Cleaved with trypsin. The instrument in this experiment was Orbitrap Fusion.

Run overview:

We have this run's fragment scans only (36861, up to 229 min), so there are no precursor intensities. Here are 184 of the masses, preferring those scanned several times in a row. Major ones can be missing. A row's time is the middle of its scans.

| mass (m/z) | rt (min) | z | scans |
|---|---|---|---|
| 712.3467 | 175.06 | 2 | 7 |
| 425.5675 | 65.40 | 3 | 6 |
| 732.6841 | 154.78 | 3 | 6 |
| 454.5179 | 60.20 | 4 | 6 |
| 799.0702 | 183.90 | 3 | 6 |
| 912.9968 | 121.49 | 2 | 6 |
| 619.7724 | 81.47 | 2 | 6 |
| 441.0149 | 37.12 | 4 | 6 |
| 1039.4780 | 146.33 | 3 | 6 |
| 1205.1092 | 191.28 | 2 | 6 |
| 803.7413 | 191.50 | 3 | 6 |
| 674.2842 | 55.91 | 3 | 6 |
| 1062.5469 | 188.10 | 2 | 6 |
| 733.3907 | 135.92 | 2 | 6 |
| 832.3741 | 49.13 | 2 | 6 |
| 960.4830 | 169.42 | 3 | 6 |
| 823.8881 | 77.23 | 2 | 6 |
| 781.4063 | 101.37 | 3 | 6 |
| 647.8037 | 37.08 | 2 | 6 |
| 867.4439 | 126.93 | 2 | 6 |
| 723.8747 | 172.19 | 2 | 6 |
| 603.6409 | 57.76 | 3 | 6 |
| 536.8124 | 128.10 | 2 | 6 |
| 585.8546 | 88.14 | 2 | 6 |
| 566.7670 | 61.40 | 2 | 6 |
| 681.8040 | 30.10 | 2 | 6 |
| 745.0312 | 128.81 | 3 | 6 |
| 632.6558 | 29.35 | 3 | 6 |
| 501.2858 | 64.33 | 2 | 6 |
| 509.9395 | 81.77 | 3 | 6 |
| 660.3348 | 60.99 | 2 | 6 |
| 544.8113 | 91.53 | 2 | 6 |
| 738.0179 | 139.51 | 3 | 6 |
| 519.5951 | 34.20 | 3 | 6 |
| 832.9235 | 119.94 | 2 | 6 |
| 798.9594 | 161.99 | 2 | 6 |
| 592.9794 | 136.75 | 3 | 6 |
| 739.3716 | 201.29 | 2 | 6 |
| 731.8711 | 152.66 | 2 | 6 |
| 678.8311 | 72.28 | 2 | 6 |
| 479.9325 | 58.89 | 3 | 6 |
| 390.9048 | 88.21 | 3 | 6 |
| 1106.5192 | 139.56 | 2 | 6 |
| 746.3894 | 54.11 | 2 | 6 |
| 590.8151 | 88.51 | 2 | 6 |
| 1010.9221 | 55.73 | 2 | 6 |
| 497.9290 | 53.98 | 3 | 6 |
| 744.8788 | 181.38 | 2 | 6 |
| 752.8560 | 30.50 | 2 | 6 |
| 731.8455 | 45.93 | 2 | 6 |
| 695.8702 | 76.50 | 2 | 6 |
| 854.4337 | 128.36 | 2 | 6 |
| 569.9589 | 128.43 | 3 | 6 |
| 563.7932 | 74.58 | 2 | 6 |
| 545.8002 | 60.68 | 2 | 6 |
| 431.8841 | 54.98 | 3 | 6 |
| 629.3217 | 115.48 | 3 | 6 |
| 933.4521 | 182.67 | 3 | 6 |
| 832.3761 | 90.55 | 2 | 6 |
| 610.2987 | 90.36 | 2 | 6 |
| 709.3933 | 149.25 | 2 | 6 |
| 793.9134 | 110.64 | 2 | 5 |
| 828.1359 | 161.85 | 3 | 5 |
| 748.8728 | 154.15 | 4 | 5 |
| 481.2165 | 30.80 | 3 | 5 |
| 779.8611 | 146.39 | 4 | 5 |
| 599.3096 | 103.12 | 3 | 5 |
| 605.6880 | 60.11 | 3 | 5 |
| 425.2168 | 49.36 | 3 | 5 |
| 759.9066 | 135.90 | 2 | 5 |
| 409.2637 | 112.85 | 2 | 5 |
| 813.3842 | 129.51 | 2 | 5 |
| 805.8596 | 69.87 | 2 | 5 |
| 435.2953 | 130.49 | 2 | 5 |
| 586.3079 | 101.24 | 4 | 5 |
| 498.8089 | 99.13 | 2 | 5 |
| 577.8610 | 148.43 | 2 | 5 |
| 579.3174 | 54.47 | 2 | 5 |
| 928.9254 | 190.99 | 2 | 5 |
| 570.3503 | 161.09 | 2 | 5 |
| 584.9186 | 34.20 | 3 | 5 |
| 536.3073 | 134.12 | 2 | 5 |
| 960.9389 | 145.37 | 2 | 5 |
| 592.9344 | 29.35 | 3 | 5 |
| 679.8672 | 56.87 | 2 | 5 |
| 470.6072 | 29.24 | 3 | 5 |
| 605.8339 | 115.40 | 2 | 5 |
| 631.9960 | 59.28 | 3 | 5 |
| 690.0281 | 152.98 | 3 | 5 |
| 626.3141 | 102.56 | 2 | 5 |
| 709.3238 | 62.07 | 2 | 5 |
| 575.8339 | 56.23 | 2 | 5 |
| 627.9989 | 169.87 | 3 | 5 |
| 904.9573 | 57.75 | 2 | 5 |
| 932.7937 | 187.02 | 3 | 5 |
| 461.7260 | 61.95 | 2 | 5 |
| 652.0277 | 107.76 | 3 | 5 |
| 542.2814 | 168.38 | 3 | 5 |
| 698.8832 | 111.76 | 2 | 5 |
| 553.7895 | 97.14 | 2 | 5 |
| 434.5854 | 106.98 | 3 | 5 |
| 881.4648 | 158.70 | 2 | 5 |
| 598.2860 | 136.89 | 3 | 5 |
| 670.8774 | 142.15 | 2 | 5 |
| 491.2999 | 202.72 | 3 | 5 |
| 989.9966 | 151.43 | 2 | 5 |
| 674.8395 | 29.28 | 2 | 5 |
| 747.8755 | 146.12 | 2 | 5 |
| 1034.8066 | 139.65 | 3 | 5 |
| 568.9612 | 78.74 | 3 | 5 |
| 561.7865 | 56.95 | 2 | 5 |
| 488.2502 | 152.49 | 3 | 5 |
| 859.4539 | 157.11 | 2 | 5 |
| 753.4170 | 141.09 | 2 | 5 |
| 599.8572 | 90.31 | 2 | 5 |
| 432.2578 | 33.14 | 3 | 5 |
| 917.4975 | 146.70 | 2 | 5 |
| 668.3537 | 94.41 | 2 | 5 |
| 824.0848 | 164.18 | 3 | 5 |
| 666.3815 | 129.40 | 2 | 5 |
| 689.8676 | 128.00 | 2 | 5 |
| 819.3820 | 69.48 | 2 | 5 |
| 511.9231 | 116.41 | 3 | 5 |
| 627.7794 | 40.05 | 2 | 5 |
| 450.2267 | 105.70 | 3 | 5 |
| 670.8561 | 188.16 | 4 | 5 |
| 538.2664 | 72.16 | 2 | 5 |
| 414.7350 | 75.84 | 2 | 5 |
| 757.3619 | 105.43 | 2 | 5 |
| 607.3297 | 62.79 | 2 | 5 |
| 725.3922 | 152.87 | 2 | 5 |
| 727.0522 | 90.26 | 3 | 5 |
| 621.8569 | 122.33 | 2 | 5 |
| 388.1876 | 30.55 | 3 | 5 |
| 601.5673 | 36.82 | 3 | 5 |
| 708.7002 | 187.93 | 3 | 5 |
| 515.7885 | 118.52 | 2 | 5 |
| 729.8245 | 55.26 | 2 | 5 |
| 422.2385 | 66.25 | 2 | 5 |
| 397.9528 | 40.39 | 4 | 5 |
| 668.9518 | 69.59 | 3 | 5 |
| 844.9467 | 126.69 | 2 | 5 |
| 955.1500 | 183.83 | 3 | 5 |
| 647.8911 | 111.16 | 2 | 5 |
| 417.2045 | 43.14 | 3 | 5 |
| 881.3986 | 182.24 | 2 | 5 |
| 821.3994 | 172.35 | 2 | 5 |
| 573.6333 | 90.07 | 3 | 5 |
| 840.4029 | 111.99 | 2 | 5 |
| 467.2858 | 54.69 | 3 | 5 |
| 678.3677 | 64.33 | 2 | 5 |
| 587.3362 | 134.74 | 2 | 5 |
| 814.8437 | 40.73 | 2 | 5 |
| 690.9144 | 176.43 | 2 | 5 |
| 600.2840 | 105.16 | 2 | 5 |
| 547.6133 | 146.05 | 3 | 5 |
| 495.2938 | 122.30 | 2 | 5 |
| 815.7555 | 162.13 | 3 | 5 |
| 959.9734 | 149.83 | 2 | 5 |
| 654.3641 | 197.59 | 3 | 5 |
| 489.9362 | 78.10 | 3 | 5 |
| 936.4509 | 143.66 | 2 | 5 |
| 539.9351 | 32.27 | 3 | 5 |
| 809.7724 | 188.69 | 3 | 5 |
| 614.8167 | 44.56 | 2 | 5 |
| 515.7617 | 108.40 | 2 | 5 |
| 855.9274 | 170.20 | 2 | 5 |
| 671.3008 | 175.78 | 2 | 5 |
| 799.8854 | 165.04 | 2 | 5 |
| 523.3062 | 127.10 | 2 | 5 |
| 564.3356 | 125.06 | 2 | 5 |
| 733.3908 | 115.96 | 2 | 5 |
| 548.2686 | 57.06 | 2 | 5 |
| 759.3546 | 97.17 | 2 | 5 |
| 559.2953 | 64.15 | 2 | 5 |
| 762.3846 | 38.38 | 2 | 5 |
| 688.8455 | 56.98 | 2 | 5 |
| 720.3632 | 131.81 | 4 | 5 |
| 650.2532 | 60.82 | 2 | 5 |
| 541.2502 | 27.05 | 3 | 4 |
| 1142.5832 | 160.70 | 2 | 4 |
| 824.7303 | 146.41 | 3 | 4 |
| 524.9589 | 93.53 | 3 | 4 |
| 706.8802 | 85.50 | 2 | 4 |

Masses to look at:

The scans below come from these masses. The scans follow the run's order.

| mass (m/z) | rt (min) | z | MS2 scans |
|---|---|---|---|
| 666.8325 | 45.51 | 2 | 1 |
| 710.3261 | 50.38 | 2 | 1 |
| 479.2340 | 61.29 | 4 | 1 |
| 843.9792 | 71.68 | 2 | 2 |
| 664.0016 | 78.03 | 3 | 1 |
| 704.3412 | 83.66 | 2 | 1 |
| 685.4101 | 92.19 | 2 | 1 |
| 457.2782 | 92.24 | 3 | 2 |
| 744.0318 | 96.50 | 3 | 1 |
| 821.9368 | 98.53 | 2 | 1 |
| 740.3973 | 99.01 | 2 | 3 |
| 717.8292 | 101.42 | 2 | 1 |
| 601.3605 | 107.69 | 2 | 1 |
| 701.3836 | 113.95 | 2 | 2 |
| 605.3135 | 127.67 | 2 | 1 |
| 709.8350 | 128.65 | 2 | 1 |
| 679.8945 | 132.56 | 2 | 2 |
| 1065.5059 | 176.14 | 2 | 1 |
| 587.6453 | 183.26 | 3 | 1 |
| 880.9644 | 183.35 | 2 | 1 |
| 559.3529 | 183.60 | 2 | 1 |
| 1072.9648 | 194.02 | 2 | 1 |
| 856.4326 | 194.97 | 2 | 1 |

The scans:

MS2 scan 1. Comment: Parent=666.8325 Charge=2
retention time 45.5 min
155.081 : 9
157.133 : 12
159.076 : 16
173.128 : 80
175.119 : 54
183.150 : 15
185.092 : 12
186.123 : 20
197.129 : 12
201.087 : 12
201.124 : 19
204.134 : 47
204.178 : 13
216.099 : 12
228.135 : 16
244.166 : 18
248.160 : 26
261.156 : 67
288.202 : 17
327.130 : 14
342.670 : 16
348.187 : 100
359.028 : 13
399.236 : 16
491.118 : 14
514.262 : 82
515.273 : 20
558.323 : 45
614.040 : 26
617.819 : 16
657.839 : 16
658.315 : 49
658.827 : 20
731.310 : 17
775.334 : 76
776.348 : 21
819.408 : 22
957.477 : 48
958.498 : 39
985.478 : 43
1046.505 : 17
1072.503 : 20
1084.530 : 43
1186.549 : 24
Ion assignments: 204.134 y2+; 261.156 y3+; 348.187 y4+; 558.323 y6+; 819.408 y8+; 399.236 b3+; 514.262 b4+; 775.334 b6+; 985.478 b8+; 1072.503 b9+; 1186.549 b11+; 186.123 y2-H2O+; 957.477 a8+; 658.315 p-NH3++; 173.128 internal LS-CO; 201.124 internal LS
Proposed peptide: RLEDC[Carbamidomethyl]TPLSGGK
Confidence: very high, 99%
Other candidates: none

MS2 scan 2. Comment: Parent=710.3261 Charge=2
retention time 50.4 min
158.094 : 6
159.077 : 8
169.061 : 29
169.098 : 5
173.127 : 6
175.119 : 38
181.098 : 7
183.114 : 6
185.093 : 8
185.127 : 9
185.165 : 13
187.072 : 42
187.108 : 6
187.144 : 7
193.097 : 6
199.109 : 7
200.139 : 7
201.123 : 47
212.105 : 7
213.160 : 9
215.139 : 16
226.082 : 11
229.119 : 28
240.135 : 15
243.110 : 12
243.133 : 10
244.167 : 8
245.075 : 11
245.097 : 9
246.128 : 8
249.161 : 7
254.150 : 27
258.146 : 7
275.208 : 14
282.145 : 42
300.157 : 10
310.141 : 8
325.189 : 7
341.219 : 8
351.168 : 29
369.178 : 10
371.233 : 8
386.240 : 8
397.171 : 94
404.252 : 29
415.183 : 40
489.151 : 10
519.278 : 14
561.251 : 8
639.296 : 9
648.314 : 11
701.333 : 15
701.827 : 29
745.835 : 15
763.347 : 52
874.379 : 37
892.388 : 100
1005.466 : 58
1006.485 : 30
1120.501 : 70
Ion assignments: nothing assigned
Proposed peptide: unknown

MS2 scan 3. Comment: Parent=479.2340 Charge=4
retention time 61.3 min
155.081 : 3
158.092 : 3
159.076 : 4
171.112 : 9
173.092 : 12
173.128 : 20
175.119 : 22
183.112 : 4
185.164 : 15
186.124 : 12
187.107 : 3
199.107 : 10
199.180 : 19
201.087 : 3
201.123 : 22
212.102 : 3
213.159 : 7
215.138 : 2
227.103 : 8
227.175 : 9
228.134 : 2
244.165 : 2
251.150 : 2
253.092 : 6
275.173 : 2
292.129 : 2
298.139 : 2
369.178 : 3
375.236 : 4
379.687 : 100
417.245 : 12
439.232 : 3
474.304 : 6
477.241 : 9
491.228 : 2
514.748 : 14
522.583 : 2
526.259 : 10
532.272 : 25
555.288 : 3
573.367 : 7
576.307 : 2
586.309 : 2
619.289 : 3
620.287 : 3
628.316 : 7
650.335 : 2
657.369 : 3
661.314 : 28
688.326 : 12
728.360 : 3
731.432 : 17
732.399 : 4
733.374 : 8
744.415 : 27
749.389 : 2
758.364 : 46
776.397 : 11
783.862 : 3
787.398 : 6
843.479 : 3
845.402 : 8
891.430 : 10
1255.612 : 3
Ion assignments: 175.119 y1+; 439.232 y3+; 526.259 y4+; 776.397 y6+; 891.430 y7+; 514.748 y8++; 1255.612 y11+; 628.316 y11++; 728.360 y13++; 173.092 b2+; 158.092 y1-NH3+; 783.862 y14-NH3++; 155.081 b2-H2O+
Proposed peptide: TASAQAEGGIHDLHSYTR
Confidence: very high, 99%
Other candidates: none

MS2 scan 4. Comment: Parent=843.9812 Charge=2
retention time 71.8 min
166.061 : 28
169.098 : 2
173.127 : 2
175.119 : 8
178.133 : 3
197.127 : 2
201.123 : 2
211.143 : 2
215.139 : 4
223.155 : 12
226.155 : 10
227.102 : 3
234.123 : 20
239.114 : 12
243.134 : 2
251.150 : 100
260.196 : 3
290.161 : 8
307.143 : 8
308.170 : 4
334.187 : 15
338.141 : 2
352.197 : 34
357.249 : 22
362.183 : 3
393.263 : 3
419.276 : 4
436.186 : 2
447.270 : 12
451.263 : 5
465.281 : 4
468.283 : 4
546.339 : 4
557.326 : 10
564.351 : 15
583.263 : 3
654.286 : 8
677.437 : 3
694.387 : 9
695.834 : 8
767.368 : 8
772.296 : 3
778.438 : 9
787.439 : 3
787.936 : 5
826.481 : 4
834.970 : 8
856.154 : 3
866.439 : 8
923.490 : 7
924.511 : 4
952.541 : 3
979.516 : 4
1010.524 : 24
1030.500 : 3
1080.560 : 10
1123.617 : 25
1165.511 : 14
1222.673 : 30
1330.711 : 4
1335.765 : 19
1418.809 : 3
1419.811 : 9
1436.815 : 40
Ion assignments: nothing assigned
Proposed peptide: unidentified

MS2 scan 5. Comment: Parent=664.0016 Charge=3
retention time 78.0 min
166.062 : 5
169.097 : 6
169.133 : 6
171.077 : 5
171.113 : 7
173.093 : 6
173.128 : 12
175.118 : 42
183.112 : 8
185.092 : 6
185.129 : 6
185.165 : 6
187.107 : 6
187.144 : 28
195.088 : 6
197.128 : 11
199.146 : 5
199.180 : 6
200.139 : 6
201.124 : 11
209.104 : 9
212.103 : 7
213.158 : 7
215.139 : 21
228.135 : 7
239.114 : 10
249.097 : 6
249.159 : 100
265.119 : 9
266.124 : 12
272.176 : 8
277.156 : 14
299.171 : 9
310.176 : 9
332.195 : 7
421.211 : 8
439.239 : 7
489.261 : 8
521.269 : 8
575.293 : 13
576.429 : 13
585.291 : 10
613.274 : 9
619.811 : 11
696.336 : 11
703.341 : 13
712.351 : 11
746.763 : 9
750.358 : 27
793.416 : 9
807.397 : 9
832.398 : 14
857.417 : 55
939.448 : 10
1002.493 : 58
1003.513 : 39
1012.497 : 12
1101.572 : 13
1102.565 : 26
Ion assignments: 310.176 y2+; 575.293 y4+; 703.341 y5+; 832.398 y6+; 1002.493 y8+; 1101.572 y9+; 619.811 y10++; 750.358 y12++; 857.417 y14++; 277.156 b2+; 421.211 y3-NH3+; 521.269 b9-H2O++; 249.159 a2+; 171.113 internal VA; 187.144 internal TL-CO; 197.128 internal TL-H2O; 215.139 internal TL; 239.114 internal TH; 265.119 internal YT; 266.124 internal QH
Proposed peptide: LYTLC[Carbamidomethyl]THVAVEQHQYK
Confidence: very high, 99%
Other candidates: none

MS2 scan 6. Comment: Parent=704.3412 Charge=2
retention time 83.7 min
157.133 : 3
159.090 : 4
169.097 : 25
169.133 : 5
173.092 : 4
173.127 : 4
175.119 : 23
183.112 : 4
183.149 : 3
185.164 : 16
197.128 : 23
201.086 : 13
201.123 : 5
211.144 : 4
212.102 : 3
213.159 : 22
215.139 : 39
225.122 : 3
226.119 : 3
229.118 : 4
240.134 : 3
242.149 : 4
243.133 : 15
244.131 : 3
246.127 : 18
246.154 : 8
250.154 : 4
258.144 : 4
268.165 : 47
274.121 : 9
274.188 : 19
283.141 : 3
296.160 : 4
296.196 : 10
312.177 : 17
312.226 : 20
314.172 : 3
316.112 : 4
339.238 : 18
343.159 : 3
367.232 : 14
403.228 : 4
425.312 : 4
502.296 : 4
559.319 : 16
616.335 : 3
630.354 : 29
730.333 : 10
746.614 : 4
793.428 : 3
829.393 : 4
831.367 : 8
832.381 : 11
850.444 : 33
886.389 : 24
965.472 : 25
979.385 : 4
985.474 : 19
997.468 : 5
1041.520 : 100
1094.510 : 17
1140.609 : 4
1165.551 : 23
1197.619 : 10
Ion assignments: 175.119 y1+; 274.188 y2+; 403.228 y3+; 502.296 y4+; 559.319 y5+; 630.354 y6+; 793.428 y7+; 850.444 y8+; 965.472 y9+; 1094.510 y10+; 1165.551 y11+; 243.133 b2+; 314.172 b3+; 225.122 b2-H2O+; 296.160 b3-H2O+; 831.367 b8-H2O+; 215.139 a2+; 316.112 internal AED
Proposed peptide: ELAEDGYAGVEVR
Confidence: very high, 99%
Other candidates: none
Probably co-isolated: APVVPLTPEEEAR, 2+, precursor 704.38. Ions: 169.097 b2+; 246.154 y2+; 268.165 b3+; 367.232 b4+; 730.333 y6+; 1041.520 y9+

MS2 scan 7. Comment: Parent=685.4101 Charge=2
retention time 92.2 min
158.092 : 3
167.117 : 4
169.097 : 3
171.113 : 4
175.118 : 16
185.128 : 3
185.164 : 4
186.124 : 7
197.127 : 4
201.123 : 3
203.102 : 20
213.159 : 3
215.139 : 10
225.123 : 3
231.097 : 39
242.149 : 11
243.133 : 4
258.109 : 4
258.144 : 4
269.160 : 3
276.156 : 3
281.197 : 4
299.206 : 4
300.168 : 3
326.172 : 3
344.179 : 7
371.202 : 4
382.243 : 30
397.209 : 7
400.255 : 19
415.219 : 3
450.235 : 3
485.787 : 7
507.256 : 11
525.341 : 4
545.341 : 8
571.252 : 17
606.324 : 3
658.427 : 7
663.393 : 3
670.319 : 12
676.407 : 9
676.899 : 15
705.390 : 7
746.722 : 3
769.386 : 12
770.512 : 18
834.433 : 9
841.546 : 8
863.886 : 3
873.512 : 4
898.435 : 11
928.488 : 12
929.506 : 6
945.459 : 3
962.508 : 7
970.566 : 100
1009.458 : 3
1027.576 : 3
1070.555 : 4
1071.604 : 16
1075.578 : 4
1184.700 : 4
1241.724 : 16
Ion assignments: 175.118 y1+; 545.341 y5+; 658.427 y6+; 873.512 y8+; 970.566 y9+; 485.787 y9++; 1071.604 y10+; 1184.700 y11+; 1241.724 y12+; 186.124 b2+; 299.206 b3+; 400.255 b4+; 158.092 y1-NH3+; 169.097 b2-NH3+; 281.197 b3-H2O+; 382.243 b4-H2O+; 676.407 p-H2O++; 676.899 p-NH3++; 171.113 internal GL; 197.127 internal LT-H2O; 201.123 internal VT; 215.139 internal LT; 242.149 internal QI; 258.144 internal GVT
Proposed peptide: KGLTPSQIGVTLR
Confidence: very high, 99%
Other candidates: none

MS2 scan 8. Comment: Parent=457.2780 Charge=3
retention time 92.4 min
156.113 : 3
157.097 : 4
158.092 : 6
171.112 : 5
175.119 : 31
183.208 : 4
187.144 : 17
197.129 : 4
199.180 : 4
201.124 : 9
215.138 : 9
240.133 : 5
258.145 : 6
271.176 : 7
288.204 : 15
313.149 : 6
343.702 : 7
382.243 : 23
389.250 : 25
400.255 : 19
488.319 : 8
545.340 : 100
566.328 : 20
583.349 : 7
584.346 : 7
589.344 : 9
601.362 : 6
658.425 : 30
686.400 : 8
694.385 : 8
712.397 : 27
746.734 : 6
Same neutral mass as scan 7, at another charge and at about the same time. Recurring here: that scan's b4+, y1+, y5+ and y6+.
Ion assignments: 175.119 y1+; 288.204 y2+; 389.250 y3+; 488.319 y4+; 545.340 y5+; 658.425 y6+; 400.255 b4+; 584.346 b6+; 712.397 b7+; 158.092 y1-NH3+; 271.176 y2-NH3+; 382.243 b4-H2O+; 566.328 b6-H2O+; 694.385 b7-H2O+; 589.344 b12-H2O++; 157.097 internal GV; 171.112 internal GL; 187.144 internal LT-CO; 197.129 internal LT-H2O; 201.124 internal VT; 215.138 internal LT; 240.133 internal GVT-H2O; 258.145 internal GVT; 313.149 internal PSQ
Proposed peptide: KGLTPSQIGVTLR
Confidence: very high, 99%
Other candidates: none

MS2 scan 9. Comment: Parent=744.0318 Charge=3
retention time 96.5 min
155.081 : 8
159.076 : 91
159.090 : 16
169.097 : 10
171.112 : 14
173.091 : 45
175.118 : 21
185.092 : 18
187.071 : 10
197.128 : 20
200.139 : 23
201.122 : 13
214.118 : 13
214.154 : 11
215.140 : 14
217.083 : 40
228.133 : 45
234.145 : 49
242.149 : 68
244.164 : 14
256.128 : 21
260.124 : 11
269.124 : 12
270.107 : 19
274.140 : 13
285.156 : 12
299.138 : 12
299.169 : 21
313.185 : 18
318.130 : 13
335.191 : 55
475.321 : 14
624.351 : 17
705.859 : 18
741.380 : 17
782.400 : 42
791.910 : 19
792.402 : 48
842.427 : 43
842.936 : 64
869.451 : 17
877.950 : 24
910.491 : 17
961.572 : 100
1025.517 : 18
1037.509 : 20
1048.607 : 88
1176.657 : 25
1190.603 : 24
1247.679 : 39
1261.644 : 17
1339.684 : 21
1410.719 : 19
Ion assignments: 234.145 y2+; 335.191 y3+; 782.400 y7+; 910.491 y8+; 1025.517 y9+; 1339.684 y12+; 1410.719 y13+; 705.859 y13++; 741.380 y14++; 791.910 y15++; 842.427 y16++; 877.950 y17++; 159.076 b2+; 260.124 b3+; 256.128 internal TAT-H2O; 274.140 internal TAT; 318.130 internal TDT; 842.936 y16++ isotope
Proposed peptide: SATDTATTAASNLDKNYGITSK
Confidence: very high, 99%
Other candidates: none

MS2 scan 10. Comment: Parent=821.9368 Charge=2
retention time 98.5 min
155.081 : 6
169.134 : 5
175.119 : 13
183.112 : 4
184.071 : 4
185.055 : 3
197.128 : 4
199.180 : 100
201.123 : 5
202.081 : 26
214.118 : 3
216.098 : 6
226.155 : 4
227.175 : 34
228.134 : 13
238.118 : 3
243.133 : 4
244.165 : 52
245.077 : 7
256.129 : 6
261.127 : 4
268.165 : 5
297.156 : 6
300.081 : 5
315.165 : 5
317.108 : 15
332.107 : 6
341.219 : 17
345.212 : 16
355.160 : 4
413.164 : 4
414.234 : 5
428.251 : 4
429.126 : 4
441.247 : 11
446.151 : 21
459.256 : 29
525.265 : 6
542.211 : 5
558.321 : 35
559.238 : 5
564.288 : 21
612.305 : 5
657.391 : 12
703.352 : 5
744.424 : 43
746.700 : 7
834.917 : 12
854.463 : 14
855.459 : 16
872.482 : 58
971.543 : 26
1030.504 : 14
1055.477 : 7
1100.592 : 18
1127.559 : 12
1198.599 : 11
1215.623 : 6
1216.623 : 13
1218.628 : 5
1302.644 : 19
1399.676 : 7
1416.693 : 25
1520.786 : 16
Ion assignments: nothing assigned
Proposed peptide: unassigned

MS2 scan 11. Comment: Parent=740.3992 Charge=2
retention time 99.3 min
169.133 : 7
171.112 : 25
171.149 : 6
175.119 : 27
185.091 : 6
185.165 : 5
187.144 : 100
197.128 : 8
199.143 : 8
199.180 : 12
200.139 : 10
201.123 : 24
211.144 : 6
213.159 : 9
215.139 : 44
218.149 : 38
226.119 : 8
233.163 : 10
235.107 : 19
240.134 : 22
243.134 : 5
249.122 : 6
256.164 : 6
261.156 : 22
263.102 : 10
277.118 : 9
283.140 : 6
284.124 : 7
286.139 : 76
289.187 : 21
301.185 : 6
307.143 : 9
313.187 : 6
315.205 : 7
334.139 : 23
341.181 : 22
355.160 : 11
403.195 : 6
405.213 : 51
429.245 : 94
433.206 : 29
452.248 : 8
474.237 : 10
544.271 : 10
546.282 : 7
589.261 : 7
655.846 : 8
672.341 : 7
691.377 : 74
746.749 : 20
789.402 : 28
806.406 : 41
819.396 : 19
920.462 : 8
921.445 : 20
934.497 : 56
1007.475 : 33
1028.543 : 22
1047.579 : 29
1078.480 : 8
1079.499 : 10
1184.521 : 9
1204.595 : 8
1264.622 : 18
Ion assignments: 218.149 y2+; 289.187 y3+; 452.248 y4+; 691.377 y7+; 806.406 y8+; 934.497 y9+; 1047.579 y10+; 171.112 b2+; 286.139 b3+; 433.206 b4+; 1028.543 b10+; 200.139 y2-H2O+; 201.123 y2-NH3+; 405.213 a4+; 240.134 internal PAA; 284.124 internal DPA; 334.139 internal ADF; 341.181 internal KDP; 355.160 internal DPAA; 403.195 internal PAAY; 474.237 internal PAAYA
Proposed peptide: VADFIKDPAAYAAK
Confidence: very high, 99%
Other candidates: none

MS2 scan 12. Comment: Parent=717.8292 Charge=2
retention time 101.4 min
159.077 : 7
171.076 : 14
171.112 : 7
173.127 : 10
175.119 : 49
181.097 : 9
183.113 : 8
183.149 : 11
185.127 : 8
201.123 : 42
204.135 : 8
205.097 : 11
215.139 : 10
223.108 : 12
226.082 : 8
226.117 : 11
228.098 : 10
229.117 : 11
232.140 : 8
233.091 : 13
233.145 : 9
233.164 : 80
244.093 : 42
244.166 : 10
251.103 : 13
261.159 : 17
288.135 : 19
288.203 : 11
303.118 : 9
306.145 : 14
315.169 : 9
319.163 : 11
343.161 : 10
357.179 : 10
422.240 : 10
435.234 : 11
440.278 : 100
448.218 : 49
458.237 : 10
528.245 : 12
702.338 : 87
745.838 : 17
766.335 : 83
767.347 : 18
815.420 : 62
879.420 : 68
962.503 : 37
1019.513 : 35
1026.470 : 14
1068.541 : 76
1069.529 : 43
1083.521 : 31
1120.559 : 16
Ion assignments: 175.119 y1+; 288.203 y2+; 435.234 y3+; 766.335 y6+; 879.420 y7+; 1083.521 y9+; 251.103 b2+; 702.338 y6-CH4SO+; 815.420 y7-CH4SO+; 1019.513 y9-CH4SO+; 1120.559 y10-CH4SO+; 233.091 b2-H2O+; 223.108 a2+; 288.135 internal TGF-H2O; 306.145 internal TGF
Proposed peptide: YSTGFISEDM[Oxidation]IR
Confidence: very high, 99%
Other candidates: none

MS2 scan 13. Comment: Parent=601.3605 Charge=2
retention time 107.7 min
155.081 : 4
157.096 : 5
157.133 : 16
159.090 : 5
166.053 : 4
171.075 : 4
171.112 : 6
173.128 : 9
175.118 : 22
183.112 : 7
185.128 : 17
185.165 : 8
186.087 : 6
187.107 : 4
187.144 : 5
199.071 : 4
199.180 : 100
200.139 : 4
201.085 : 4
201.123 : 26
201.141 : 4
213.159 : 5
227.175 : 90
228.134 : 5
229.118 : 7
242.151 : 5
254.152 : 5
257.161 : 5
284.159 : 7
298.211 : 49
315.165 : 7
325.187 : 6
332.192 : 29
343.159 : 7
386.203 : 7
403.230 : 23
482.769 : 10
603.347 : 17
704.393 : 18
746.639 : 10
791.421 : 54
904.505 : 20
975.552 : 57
Ion assignments: 332.192 y3+; 403.230 y4+; 603.347 y6+; 704.393 y7+; 791.421 y8+; 904.505 y9+; 975.552 y10+; 227.175 b2+; 298.211 b3+; 200.139 y2-H2O+; 201.123 y2-NH3+; 315.165 y3-NH3+; 386.203 y4-NH3+; 199.180 a2+; 157.133 internal LA-CO; 185.128 internal LA; 186.087 internal AN
Proposed peptide: ILALSTSLANAK
Confidence: very high, 99%
Other candidates: none

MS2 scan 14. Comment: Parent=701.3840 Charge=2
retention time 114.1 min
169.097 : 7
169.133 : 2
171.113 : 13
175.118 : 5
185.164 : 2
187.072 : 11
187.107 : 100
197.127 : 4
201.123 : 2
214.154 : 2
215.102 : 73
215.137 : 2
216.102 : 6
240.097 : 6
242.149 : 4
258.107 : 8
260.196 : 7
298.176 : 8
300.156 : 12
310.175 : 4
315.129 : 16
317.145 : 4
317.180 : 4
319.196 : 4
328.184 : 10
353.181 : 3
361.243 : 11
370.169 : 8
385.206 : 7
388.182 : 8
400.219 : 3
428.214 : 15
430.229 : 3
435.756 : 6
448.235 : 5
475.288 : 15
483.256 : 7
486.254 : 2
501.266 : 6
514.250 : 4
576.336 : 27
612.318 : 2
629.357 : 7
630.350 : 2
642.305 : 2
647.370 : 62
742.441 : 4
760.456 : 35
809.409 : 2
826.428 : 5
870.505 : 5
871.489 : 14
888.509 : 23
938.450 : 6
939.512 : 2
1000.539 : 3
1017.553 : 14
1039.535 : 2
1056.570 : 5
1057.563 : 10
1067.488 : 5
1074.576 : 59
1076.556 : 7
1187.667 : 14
Ion assignments: 260.196 y2+; 361.243 y3+; 475.288 y4+; 576.336 y5+; 647.370 y6+; 760.456 y7+; 888.509 y8+; 1017.553 y9+; 1074.576 y10+; 1187.667 y11+; 215.102 b2+; 328.184 b3+; 385.206 b4+; 514.250 b5+; 642.305 b6+; 826.428 b8+; 629.357 y6-H2O+; 630.350 y6-NH3+; 742.441 y7-H2O+; 870.505 y8-H2O+; 871.489 y8-NH3+; 435.756 y8-H2O++; 1000.539 y9-NH3+; 1056.570 y10-H2O+; 310.175 b3-H2O+; 809.409 b8-NH3+; 187.107 a2+; 486.254 a5+; 171.113 internal LG; 187.072 internal GE; 197.127 internal TL-H2O; 214.154 internal QI-CO; 215.137 internal TL; 240.097 internal EQ-H2O; 242.149 internal QI; 258.107 internal EQ; 300.156 internal LGE; 315.129 internal GEQ; 317.145 internal TNT; 388.182 internal ATNT; 400.219 internal IATN; 428.214 internal LGEQ; 430.229 internal TNTL
Proposed peptide: DVLGEQIATNTLK
Confidence: very high, 99%
Other candidates: none

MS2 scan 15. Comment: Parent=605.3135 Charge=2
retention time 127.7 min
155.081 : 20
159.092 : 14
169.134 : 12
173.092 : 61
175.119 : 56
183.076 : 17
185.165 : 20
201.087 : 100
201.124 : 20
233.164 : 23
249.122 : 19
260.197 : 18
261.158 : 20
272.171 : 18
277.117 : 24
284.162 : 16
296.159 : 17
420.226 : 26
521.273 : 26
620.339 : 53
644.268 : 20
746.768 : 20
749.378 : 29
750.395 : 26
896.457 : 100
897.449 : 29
Ion assignments: 260.197 y2+; 420.226 y3+; 521.273 y4+; 620.339 y5+; 749.378 y6+; 896.457 y7+; 201.087 b2+; 183.076 b2-H2O+; 296.159 b3-H2O+; 173.092 a2+; 201.124 internal VT; 233.164 internal IF-CO; 249.122 internal FE-CO; 261.158 internal IF; 277.117 internal FE
Proposed peptide: EAIFEVTC[Carbamidomethyl]LK
Confidence: very high, 99%
Other candidates: none

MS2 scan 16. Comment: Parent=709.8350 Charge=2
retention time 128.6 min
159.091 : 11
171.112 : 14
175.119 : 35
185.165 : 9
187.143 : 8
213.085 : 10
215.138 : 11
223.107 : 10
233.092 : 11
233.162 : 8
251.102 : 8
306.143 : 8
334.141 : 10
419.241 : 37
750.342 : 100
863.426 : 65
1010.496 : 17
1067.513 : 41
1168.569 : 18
Compared with scan 12, the neutral mass is about 15.99 Da lighter. Recurring here: that scan's b2+ and y1+. Moved by the same mass: scan 12's y3+ to 419.241, y6+ to 750.342, y7+ to 863.426, y9+ to 1067.513.
Ion assignments: 175.119 y1+; 419.241 y3+; 750.342 y6+; 863.426 y7+; 1010.496 y8+; 1067.513 y9+; 1168.569 y10+; 251.102 b2+; 233.092 b2-H2O+; 334.141 b3-H2O+; 223.107 a2+; 306.143 internal TGF
Proposed peptide: YSTGFISEDMIR
Confidence: very high, 99%
Other candidates: none

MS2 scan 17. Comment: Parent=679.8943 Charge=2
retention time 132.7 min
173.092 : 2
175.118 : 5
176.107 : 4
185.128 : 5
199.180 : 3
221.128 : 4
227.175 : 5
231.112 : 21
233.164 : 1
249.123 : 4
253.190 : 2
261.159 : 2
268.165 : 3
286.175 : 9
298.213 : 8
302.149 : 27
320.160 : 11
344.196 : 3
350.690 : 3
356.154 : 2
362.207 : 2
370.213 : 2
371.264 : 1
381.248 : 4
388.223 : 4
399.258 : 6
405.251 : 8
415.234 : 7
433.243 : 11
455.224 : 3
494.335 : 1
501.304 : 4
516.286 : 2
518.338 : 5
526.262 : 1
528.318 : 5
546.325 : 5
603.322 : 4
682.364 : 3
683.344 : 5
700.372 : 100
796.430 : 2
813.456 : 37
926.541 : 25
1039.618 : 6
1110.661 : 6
Ion assignments: 813.456 y7+; 926.541 y8+; 1039.618 y9+; 1110.661 y10+; 249.123 b2+; 320.160 b3+; 433.243 b4+; 546.325 b5+; 371.264 y3-NH3+; 796.430 y7-NH3+; 231.112 b2-H2O+; 302.149 b3-H2O+; 415.234 b4-H2O+; 528.318 b5-H2O+; 221.128 a2+; 405.251 a4+; 185.128 internal AL; 199.180 internal LL-CO; 227.175 internal LL; 298.213 internal ALL
Proposed peptide: TFALLSNSHIKK
Confidence: high, 90%
Other candidates: none

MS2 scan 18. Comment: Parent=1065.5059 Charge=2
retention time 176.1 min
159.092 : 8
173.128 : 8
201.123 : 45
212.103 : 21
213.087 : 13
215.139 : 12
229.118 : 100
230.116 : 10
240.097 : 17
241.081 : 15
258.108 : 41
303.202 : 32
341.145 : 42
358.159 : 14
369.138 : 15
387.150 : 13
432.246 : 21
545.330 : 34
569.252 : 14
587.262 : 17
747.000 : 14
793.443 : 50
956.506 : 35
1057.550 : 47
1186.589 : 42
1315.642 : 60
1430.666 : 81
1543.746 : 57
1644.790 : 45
Ion assignments: 303.202 y3+; 432.246 y4+; 545.330 y5+; 793.443 y7+; 956.506 y8+; 1057.550 y9+; 1186.589 y10+; 1315.642 y11+; 1430.666 y12+; 1543.746 y13+; 1644.790 y14+; 229.118 b2+; 358.159 b3+; 587.262 b5+; 569.252 b5-H2O+; 201.123 a2+; 215.139 internal TL; 240.097 internal EQ-H2O; 258.108 internal EQ; 369.138 internal EEQ-H2O; 387.150 internal EEQ
Proposed peptide: VEEQTLDEETYTFLEGVK
Confidence: very high, 99%
Other candidates: none

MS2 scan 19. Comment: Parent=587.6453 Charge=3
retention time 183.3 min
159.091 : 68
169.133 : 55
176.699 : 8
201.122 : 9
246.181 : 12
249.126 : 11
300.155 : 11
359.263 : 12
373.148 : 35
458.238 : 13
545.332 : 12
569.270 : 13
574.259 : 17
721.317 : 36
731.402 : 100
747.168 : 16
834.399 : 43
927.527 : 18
Ion assignments: 246.181 y2+; 359.263 y3+; 545.332 y5+; 731.402 y6+; 927.527 y8+; 721.317 b6+; 834.399 b7+; 574.259 b5-H2O+; 300.155 internal ADL; 373.148 internal WAD; 569.270 internal PVWAD; 159.091 imm. W
Proposed peptide: NSDKFELPVWADLVK
Confidence: high, 90%
Other candidates: none

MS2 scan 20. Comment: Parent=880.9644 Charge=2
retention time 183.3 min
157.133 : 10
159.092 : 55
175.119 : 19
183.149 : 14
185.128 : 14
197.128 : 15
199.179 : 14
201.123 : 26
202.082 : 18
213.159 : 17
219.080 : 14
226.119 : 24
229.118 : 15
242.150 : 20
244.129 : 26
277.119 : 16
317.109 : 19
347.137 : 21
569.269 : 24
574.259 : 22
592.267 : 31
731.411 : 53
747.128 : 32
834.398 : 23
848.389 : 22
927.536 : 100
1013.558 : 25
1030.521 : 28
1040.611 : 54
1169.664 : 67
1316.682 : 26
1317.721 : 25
Same neutral mass as scan 19, in a different charge state and at about the same time. The peaks in common include scan 19's b7+, y6+ and y8+.
Ion assignments: 731.411 y6+; 927.536 y8+; 1040.611 y9+; 1169.664 y10+; 202.082 b2+; 317.109 b3+; 592.267 b5+; 834.398 b7+; 1030.521 b9+; 574.259 b5-H2O+; 197.128 internal PV; 201.123 internal DL-CO; 213.159 internal LV; 229.118 internal DL; 244.129 internal DK; 277.119 internal FE; 569.269 internal PVWAD; 159.092 imm. W
Proposed peptide: NSDKFELPVWADLVK
Confidence: high, 90%
Other candidates: none

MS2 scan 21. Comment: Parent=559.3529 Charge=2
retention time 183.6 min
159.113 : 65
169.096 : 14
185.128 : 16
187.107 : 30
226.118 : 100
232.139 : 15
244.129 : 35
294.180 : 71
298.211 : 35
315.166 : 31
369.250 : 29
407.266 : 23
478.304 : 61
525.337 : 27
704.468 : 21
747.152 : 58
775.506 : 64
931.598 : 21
Ion assignments: 294.180 y2+; 407.266 y3+; 478.304 y4+; 704.468 y6+; 775.506 y7+; 931.598 y9+; 187.107 b2+; 244.129 b3+; 169.096 b2-H2O+; 226.118 b3-H2O+; 159.113 a2+; 185.128 internal AL; 298.211 internal ALL; 315.166 internal SGVA; 369.250 internal ALLA
Proposed peptide: VSGVALLALFK
Confidence: very high, 99%
Other candidates: none

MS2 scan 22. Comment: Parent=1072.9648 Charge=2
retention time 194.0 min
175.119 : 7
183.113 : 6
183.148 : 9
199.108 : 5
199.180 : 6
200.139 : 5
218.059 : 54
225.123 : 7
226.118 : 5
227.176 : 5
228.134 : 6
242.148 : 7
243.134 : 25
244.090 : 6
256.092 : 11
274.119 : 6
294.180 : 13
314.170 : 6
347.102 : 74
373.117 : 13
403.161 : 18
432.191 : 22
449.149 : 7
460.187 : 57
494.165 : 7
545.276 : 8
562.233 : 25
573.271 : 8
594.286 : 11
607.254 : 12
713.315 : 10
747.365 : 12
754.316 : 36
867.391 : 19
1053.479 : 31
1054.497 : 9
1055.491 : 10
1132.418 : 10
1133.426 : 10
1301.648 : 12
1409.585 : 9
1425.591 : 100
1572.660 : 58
Ion assignments: 294.180 y2+; 594.286 y5+; 754.316 y6+; 867.391 y7+; 1053.479 y8+; 1425.591 y11+; 1572.660 y12+; 218.059 b2+; 347.102 b3+; 460.187 b4+; 573.271 b5+; 432.191 a4+; 545.276 a5+; 199.180 internal LI-CO; 225.123 internal EL-H2O; 227.176 internal LI; 243.134 internal EL; 244.090 internal QD; 274.119 internal LC[Carbamidomethyl]; 373.117 internal PC[Carbamidomethyl]D; 403.161 internal C[Carbamidomethyl]EL
Proposed peptide: GC[Carbamidomethyl]ELIFPC[Carbamidomethyl]DWLC[Carbamidomethyl]GQDFK
Confidence: very high, 99%
Other candidates: none

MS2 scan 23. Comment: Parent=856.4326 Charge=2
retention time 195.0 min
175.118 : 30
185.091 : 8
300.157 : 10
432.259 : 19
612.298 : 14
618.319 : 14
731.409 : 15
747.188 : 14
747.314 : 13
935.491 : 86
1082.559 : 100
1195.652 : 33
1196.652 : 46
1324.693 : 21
Ion assignments: 175.118 y1+; 432.259 y4+; 618.319 y6+; 731.409 y7+; 935.491 y9+; 1082.559 y10+; 1195.652 y11+; 1324.693 y12+; 612.298 b7-H2O+; 300.157 internal LAD; 1196.652 y11+ isotope
Proposed peptide: TGTGAELFGFLADSVAR
Confidence: very high, 99%
Other candidates: none

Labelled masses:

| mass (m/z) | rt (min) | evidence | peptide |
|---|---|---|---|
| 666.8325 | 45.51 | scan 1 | RLEDC[Carbamidomethyl]TPLSGGK |
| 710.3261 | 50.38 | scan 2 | no label |
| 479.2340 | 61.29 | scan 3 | TASAQAEGGIHDLHSYTR |
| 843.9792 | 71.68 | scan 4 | no label |
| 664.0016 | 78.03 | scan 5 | LYTLC[Carbamidomethyl]THVAVEQHQYK |
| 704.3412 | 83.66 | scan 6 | ELAEDGYAGVEVR |
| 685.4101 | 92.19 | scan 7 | KGLTPSQIGVTLR |
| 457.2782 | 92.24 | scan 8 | KGLTPSQIGVTLR |
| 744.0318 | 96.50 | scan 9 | SATDTATTAASNLDKNYGITSK |
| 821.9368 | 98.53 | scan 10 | no label |
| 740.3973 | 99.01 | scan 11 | VADFIKDPAAYAAK |
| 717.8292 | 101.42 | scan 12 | YSTGFISEDM[Oxidation]IR |
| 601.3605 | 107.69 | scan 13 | ILALSTSLANAK |
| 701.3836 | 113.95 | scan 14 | DVLGEQIATNTLK |
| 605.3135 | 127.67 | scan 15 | EAIFEVTC[Carbamidomethyl]LK |
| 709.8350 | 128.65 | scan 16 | YSTGFISEDMIR |
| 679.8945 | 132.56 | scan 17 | TFALLSNSHIKK |
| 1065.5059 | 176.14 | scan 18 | VEEQTLDEETYTFLEGVK |
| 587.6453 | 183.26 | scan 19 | NSDKFELPVWADLVK |
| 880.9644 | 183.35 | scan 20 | NSDKFELPVWADLVK |
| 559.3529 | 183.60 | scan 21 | VSGVALLALFK |
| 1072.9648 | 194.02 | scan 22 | GC[Carbamidomethyl]ELIFPC[Carbamidomethyl]DWLC[Carbamidomethyl]GQDFK |
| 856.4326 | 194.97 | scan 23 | TGTGAELFGFLADSVAR |